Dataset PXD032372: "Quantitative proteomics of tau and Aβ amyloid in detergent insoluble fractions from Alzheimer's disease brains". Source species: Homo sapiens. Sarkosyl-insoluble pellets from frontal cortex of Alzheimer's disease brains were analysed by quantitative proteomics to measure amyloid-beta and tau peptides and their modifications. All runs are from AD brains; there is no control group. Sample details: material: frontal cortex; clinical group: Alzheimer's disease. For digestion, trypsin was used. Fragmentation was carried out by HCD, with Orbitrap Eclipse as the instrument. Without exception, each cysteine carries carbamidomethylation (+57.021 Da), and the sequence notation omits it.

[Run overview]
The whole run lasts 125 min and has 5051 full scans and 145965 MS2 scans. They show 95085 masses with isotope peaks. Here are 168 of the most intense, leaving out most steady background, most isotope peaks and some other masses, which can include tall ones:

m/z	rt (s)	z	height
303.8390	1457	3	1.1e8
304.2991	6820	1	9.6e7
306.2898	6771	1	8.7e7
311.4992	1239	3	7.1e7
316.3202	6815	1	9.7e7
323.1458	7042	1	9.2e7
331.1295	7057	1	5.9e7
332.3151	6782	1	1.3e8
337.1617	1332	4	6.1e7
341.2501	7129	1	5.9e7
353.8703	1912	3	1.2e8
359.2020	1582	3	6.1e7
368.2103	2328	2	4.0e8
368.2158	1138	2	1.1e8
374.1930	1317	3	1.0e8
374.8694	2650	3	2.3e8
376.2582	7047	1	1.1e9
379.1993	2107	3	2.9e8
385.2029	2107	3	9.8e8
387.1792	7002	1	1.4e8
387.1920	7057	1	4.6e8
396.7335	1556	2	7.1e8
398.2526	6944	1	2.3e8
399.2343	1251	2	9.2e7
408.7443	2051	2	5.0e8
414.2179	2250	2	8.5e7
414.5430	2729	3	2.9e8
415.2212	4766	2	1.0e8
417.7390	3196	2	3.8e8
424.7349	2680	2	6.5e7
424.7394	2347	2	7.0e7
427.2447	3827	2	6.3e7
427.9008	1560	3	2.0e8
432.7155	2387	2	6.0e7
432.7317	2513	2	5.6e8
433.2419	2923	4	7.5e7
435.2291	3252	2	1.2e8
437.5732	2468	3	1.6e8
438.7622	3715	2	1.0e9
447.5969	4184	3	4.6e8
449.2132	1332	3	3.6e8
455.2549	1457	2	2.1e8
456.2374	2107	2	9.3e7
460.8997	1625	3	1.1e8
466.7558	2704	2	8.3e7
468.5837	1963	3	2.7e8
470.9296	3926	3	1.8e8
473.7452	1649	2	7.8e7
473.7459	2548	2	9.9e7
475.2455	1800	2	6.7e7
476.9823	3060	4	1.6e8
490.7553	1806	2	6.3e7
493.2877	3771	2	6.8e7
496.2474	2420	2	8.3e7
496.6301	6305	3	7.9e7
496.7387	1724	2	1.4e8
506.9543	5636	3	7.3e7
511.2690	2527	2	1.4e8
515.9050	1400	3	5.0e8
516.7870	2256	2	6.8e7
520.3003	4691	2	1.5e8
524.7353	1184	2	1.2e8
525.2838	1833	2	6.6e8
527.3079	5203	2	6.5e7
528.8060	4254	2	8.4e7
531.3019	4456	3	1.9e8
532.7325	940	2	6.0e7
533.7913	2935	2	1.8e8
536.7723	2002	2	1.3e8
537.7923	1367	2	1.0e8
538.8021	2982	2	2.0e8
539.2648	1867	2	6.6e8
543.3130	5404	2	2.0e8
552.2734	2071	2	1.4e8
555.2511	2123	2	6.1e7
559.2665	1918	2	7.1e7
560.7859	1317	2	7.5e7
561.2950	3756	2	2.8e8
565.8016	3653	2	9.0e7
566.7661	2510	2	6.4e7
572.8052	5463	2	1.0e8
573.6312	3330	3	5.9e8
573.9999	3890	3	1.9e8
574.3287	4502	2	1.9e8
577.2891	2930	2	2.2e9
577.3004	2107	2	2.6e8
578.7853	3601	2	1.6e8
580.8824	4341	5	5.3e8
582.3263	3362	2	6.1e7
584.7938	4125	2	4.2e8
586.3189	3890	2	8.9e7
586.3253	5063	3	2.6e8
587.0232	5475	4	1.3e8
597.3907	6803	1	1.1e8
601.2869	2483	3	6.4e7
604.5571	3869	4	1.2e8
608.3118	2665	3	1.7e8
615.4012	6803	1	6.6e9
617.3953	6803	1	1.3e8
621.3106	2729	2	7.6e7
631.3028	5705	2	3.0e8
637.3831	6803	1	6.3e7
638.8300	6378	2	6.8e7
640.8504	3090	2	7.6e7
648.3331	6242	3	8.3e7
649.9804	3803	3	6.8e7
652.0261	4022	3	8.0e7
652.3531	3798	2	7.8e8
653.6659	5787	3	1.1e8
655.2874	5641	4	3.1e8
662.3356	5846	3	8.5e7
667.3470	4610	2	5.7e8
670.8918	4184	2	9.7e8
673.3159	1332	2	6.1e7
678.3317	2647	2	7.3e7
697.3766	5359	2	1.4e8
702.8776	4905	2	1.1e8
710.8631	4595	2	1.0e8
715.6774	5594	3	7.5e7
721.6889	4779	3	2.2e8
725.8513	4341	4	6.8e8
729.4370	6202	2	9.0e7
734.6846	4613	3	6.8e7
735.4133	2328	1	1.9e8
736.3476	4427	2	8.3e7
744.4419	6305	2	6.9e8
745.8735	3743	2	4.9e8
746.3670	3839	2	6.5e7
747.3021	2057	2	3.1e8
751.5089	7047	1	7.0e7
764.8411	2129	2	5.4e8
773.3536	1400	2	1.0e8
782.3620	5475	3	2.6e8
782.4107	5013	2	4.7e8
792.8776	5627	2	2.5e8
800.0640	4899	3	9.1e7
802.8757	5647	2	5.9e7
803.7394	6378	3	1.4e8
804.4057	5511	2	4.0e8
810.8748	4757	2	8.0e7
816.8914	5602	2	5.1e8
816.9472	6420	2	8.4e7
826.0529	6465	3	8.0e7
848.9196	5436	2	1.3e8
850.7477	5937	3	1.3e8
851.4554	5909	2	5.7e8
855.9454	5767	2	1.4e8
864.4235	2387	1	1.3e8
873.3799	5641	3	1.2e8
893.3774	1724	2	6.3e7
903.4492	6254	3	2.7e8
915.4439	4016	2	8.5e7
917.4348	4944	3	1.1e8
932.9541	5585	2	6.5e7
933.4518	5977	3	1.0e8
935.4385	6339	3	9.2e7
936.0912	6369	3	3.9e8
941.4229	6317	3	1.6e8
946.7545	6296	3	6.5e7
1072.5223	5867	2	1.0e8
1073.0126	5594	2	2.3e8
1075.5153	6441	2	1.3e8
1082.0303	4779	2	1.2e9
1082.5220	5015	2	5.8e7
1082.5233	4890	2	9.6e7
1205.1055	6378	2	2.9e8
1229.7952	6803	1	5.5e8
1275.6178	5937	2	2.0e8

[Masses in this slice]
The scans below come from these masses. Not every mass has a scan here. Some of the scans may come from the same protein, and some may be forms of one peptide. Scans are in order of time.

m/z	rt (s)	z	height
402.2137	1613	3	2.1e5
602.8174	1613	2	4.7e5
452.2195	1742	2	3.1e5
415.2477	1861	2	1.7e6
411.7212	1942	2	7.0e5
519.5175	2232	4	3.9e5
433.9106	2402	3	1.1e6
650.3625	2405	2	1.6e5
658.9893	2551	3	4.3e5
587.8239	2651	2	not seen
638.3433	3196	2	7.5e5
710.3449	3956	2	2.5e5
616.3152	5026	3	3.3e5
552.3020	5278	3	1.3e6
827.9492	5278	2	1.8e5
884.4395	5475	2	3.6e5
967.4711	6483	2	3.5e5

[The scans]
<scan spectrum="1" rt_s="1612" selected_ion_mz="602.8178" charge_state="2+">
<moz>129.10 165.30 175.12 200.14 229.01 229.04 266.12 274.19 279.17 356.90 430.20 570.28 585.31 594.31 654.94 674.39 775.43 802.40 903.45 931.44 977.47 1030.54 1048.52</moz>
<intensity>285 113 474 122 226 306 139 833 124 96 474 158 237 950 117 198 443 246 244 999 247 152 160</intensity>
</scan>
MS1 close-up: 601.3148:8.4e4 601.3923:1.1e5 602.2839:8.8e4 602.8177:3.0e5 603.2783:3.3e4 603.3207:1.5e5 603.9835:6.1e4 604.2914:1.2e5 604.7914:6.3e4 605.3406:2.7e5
Sequences that fit:
1. RASDTLSAEVR - 99%
Fragment matches:
y1	175.12
y2	274.19
y7	775.43
y10	1048.52
b4	430.20
b8	802.40
b9	931.44
a9	903.45
parent-NH3++	594.31

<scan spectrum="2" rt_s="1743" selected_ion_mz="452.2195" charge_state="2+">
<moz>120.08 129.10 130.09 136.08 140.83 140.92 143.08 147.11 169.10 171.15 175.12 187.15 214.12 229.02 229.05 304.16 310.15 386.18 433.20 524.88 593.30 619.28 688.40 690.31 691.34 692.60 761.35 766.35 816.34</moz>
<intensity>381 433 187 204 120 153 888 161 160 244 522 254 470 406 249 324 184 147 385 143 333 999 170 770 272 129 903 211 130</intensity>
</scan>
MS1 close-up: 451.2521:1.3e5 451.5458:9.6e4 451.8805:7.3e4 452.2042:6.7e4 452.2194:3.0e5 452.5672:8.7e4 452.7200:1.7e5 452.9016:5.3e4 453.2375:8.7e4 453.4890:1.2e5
Sequences that fit:
1. AAAAWEER - 99%
Fragment matches:
y1	175.12
y2	304.16
y3	433.20
y4	619.28
y4++	310.15
y5	690.31
y6	761.35
b2	143.08
b3	214.12

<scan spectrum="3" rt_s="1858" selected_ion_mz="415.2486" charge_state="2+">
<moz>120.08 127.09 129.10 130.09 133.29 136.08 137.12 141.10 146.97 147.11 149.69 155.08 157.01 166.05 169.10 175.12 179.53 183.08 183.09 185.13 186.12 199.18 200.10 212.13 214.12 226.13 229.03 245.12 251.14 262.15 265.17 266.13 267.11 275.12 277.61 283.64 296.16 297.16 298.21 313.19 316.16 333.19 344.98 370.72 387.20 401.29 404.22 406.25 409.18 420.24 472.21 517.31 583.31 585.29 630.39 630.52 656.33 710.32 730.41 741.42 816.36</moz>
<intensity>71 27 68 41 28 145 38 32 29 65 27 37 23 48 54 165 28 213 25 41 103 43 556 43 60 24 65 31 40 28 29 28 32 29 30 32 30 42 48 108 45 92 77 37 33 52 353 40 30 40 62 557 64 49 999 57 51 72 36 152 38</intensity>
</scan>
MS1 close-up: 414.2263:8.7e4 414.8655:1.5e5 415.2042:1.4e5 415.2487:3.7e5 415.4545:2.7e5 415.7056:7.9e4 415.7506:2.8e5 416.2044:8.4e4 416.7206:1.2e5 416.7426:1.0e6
Sequences that fit:
1. AQLLAASR - 99%
Fragment matches:
y1	175.12
y2	262.15
y3	333.19
y4	404.22
y5	517.31
y6	630.39
b2	200.10
b3	313.19
y2-NH3	245.12
y3-NH3	316.16
y4-NH3	387.20
y7-NH3	741.42
y7-H2O++	370.72
b2-NH3	183.08
b3-NH3	296.16
parent-H2O++	406.25
internal LA	185.13
internal LLA	298.21

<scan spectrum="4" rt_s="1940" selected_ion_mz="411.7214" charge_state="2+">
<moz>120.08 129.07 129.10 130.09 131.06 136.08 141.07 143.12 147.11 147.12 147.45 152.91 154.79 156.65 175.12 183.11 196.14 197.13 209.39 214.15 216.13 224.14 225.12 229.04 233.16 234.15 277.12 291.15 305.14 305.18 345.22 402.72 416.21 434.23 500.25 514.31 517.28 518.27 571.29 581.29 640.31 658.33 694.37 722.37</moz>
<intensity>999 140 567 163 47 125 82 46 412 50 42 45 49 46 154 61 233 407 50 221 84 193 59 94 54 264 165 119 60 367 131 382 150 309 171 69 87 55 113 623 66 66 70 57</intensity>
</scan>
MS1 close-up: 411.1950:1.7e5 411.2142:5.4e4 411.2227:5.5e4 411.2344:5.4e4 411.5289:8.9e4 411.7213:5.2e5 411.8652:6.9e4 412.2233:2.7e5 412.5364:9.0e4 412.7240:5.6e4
Sequences that fit:
1. QLFEASK - 98%
Fragment matches:
y1	147.11
y2	234.15
y3	305.18
y4	434.23
y5	581.29
y5++	291.15
y6	694.37
y1-H2O	129.10
y1-NH3	130.09
y2-H2O	216.13
y4-H2O	416.21
b2-H2O	224.14
b2-NH3	225.12
b4-H2O	500.25
b5-H2O	571.29
b6-H2O	658.33
a2	214.15
parent-H2O++	402.72
internal FE	277.12
imm F	120.08

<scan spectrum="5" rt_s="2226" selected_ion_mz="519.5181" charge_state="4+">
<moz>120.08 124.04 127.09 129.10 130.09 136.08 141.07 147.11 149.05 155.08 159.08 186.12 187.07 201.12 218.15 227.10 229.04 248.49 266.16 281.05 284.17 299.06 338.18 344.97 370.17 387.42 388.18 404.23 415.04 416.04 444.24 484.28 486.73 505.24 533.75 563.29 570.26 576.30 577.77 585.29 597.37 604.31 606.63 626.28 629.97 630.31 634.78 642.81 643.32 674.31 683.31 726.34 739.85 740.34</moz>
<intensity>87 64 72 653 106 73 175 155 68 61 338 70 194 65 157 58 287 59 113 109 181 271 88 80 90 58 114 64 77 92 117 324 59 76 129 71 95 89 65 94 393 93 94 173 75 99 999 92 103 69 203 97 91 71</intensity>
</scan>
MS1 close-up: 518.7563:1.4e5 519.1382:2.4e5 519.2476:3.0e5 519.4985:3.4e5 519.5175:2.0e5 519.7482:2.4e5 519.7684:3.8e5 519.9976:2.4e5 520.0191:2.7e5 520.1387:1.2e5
Sequences that fit:
1. DSKGPASGSTHGGEPLLSLHK - 90%
Fragment matches:
y1	147.11
y2	284.17
y4	484.28
y5	597.37
y17+++	563.29
b4	388.18
b7	643.32
b13++	570.26
b14++	634.78
b15++	683.31
b16++	739.85
y1-H2O	129.10
y1-NH3	130.09
y2-H2O	266.16
b4-H2O	370.17
b7-NH3	626.28
b15-H2O++	674.31
internal GP-CO	127.09
internal AS-H2O	141.07
internal GP	155.08
internal AS	159.08
internal KG	186.12
internal GE	187.07
internal LS	201.12
internal EP	227.10
internal SLH	338.18

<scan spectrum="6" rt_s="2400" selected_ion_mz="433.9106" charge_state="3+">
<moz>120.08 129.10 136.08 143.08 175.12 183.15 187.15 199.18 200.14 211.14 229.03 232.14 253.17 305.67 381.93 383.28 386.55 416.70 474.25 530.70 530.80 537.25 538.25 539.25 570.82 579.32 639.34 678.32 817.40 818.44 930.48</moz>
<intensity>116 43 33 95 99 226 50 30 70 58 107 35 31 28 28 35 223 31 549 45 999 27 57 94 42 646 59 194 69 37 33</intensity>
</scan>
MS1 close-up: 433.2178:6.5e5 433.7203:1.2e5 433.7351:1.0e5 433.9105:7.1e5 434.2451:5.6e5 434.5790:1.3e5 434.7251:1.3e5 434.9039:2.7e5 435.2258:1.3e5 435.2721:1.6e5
Sequences that fit:
1. AAPLLRPGGYER - 90%
Fragment matches:
y1	175.12
y6	678.32
y8++	474.25
y9++	530.80
y10++	579.32
y10+++	386.55
b2	143.08
y7-NH3	817.40
y8-NH3	930.48
internal PL-CO	183.15
internal PL	211.14
internal LLR	383.28
imm Y	136.08

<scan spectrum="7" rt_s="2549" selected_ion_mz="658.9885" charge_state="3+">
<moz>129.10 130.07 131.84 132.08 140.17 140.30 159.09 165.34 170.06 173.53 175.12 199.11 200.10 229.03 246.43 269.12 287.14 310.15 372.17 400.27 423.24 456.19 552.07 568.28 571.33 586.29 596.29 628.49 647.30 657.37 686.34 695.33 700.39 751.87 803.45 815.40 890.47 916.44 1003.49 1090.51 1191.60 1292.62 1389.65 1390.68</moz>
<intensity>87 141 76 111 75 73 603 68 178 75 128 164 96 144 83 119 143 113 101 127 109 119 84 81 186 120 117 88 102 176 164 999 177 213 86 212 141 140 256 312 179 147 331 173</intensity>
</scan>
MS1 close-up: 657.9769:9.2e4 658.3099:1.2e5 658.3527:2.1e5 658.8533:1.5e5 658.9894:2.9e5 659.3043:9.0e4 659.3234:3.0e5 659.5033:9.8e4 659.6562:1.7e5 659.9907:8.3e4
Sequences that fit:
1. WGQTLPTTSSTDEGNPKR - 99%
Fragment matches:
y1	175.12
y3	400.27
y5	571.33
y6	700.39
y7	815.40
y8	916.44
y9	1003.49
y10	1090.51
y11++	596.29
y12	1292.62
y13	1389.65
y13++	695.33
y14++	751.87
b3	372.17
b5	586.29
y13-H2O++	686.34
b4-NH3	456.19
b5-H2O	568.28
internal PT	199.11
internal GNP	269.12
internal GQT	287.14
imm W	159.09

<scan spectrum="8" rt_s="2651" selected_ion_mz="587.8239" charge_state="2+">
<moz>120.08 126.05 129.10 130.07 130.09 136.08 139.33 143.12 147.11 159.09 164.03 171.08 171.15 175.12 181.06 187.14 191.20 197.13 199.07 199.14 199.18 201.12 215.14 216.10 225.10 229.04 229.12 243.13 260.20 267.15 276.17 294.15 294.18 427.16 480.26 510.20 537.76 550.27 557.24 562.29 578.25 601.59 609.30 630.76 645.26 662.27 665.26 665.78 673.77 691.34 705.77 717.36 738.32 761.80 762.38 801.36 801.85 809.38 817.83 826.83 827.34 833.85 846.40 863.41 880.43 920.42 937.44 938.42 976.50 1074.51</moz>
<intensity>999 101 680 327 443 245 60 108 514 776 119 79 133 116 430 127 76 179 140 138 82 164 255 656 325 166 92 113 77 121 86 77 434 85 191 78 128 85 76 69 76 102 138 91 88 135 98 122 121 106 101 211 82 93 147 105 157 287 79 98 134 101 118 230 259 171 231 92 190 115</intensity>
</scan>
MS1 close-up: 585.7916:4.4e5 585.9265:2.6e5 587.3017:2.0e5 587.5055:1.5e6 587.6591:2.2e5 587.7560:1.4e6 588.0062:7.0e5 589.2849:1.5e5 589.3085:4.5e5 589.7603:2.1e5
Sequences that fit:
1. VVLTAEVSGGSR - 90%
Fragment matches:
y1	175.12
y6	562.29
y7	691.34
y8	762.38
y9	863.41
y10	976.50
b2	199.14
y9-NH3	846.40
a2	171.15
Probable co-eluting peptide: SQLESHSDQNM[+15.9949]HQAEEWFK/4 at m/z 587.51, with y1 147.11, b2 216.10, y2 294.18, y3 480.26, y4 609.30, y6 809.38, y7 937.44

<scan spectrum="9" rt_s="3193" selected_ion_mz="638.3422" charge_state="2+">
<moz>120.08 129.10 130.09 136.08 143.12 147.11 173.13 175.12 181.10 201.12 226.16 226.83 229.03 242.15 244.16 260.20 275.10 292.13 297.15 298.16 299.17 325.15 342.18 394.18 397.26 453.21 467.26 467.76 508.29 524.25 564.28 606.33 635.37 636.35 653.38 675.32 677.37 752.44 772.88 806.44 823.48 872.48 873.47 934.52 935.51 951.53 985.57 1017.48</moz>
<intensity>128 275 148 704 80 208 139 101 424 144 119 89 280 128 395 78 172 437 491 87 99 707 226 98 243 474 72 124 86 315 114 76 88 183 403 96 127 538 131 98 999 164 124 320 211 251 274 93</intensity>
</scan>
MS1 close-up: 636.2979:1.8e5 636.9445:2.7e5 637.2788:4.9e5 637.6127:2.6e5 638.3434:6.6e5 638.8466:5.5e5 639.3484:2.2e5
Sequences that fit:
1. GN[-17.0265]GLQAVQQHIK - 60%
2. GNGLQ[-17.0265]AVQQHIK - 10%
Positional isomers that this scan does not fully resolve.
Fragment matches (best match):
y1	147.11
y2	260.20
y3	397.26
y5	653.38
y6	752.44
y7	823.48
y8	951.53
b4	325.15
b5	453.21
b6	524.25
y1-H2O	129.10
y1-NH3	130.09
y4-NH3	508.29
y5-NH3	636.35
y7-NH3	806.44
y8-NH3	934.52
y8-NH3++	467.76
a4	297.15
internal LQ	242.15
internal GLQ	299.17
internal QQH	394.18

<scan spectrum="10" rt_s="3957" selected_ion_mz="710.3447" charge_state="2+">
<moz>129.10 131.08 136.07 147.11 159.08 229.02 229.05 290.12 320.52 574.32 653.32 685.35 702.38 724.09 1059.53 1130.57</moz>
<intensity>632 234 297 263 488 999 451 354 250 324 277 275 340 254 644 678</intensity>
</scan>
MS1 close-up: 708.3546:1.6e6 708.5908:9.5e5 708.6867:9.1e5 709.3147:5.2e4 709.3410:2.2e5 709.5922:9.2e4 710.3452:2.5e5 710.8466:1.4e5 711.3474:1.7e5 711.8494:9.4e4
Sequences that fit:
1. SAMADEIQAQLDK - 99%
Fragment matches:
y1	147.11
y5	574.32
y6	702.38
y9	1059.53
y10	1130.57
b2	159.08
b3	290.12
y1-H2O	129.10
y6-NH3	685.35
a2	131.08

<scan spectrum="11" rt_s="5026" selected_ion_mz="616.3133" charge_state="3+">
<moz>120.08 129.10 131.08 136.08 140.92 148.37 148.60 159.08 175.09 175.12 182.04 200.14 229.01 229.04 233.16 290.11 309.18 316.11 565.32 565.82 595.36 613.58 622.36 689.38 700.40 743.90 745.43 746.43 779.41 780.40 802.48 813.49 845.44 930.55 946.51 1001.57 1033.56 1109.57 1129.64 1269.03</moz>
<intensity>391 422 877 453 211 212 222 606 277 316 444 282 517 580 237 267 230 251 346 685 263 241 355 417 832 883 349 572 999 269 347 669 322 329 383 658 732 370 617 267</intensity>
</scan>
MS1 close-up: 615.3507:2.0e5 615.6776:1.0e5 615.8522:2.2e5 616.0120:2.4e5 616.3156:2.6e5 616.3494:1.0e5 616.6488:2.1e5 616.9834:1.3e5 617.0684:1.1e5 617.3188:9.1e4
Relative to scan 10, this peptide measures about 427.24 Da heavier. Shared peaks include scan 10's b2 and b3. Moved by the same mass: that scan's y5 to 1001.57 (y9 here), y6 to 1129.64 (y10 here).
Sequences that fit:
1. SAMADEIQAQLDKLGTR - 99%
Fragment matches:
y1	175.12
y7	802.48
y8	930.55
y9	1001.57
y10	1129.64
y10++	565.32
y13++	743.90
y14++	779.41
b2	159.08
b3	290.11
a2	131.08
internal ADE	316.11

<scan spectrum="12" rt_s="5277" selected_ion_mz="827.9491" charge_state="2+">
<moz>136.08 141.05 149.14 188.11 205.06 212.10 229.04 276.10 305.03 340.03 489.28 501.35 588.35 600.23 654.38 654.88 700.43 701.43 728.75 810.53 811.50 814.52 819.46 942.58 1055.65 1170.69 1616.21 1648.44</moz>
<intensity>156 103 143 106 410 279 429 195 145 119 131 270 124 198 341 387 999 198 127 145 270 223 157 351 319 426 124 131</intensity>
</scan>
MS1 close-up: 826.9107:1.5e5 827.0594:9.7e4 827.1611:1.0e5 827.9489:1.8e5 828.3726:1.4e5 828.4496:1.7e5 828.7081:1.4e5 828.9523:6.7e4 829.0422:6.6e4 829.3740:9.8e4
Sequences that fit:
1. AFEHDLQLLVSQVR - 99%
Fragment matches:
y4	489.28
y5	588.35
y6	701.43
y7	814.52
y8	942.58
y9	1055.65
y10	1170.69
y11++	654.38
b5	600.23
y11++ M+1	654.88

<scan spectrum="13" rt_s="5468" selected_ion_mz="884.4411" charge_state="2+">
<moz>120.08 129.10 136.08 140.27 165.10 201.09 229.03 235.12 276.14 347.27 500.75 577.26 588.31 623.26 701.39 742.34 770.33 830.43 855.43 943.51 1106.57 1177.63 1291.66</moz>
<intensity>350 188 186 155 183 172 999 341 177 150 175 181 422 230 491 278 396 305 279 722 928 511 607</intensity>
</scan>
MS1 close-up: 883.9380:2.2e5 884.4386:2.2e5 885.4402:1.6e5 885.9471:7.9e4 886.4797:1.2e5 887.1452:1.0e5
Sequences that fit:
1. EAFQNAYLELGGLGER selected as M+1 - 90%
Fragment matches:
y6	588.31
y7	701.39
y8	830.43
y9	943.51
y10	1106.57
y11	1177.63
y12	1291.66
b2	201.09
imm F	120.08
imm Y	136.08

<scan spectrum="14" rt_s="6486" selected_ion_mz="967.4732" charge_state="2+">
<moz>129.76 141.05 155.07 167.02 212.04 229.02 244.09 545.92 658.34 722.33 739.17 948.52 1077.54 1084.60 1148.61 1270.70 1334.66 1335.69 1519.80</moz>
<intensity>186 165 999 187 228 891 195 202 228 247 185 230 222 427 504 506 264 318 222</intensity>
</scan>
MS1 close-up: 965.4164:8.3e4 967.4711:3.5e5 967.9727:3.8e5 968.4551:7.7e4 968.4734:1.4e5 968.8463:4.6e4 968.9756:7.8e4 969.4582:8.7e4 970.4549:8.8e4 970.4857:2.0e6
Sequences that fit:
1. DGLNEAWAELLELM[+15.9949]GTR - 90%
Fragment matches:
y8	948.52
y9	1077.54
y10	1148.61
y11	1334.66
y10-CH4SO	1084.60

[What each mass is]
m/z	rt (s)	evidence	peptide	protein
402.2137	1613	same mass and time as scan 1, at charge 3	RASDTLSAEVR	SPTBN4
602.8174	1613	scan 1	RASDTLSAEVR	SPTBN4
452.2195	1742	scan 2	AAAAWEER	SPTBN4
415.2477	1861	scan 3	AQLLAASR	SPTBN4
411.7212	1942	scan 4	QLFEASK	SPTBN4 (or a close relative)
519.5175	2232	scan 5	DSKGPASGSTHGGEPLLSLHK	SPTBN4
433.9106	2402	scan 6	AAPLLRPGGYER	SPTBN4
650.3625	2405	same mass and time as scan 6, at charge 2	AAPLLRPGGYER	SPTBN4
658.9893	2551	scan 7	WGQTLPTTSSTDEGNPKR	SPTBN4
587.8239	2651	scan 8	VVLTAEVSGGSR	SORT1
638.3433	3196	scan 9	GN[-17.0265]GLQAVQQHIK (uncertain)	SPTBN4, if the peptide is right
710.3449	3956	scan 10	SAMADEIQAQLDK	SPTBN4
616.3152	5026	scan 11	SAMADEIQAQLDKLGTR	SPTBN4
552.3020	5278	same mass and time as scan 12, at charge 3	AFEHDLQLLVSQVR	SPTBN4
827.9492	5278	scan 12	AFEHDLQLLVSQVR	SPTBN4
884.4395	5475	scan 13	EAFQNAYLELGGLGER selected as M+1	ATP1A3 (or a close relative)
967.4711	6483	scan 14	DGLNEAWAELLELM[+15.9949]GTR	SPTBN4

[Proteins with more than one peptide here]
- Scans 1, 2, 3, 4, 5, 6, 7, 10, 11, 12 and 14: 11 peptides of Spectrin beta chain, non-erythrocytic 4 (SPTBN4, Q9H254). These scans cover residues 1405-1411, 1810-1834, 1879-1892, 2013-2029, 2096-2103, 2144-2155, 2163-2173, 2459-2479 and 2535-2552 of its 2564 residues. 1 of the peptides could also come from a close relative. Scan 9 may belong here too.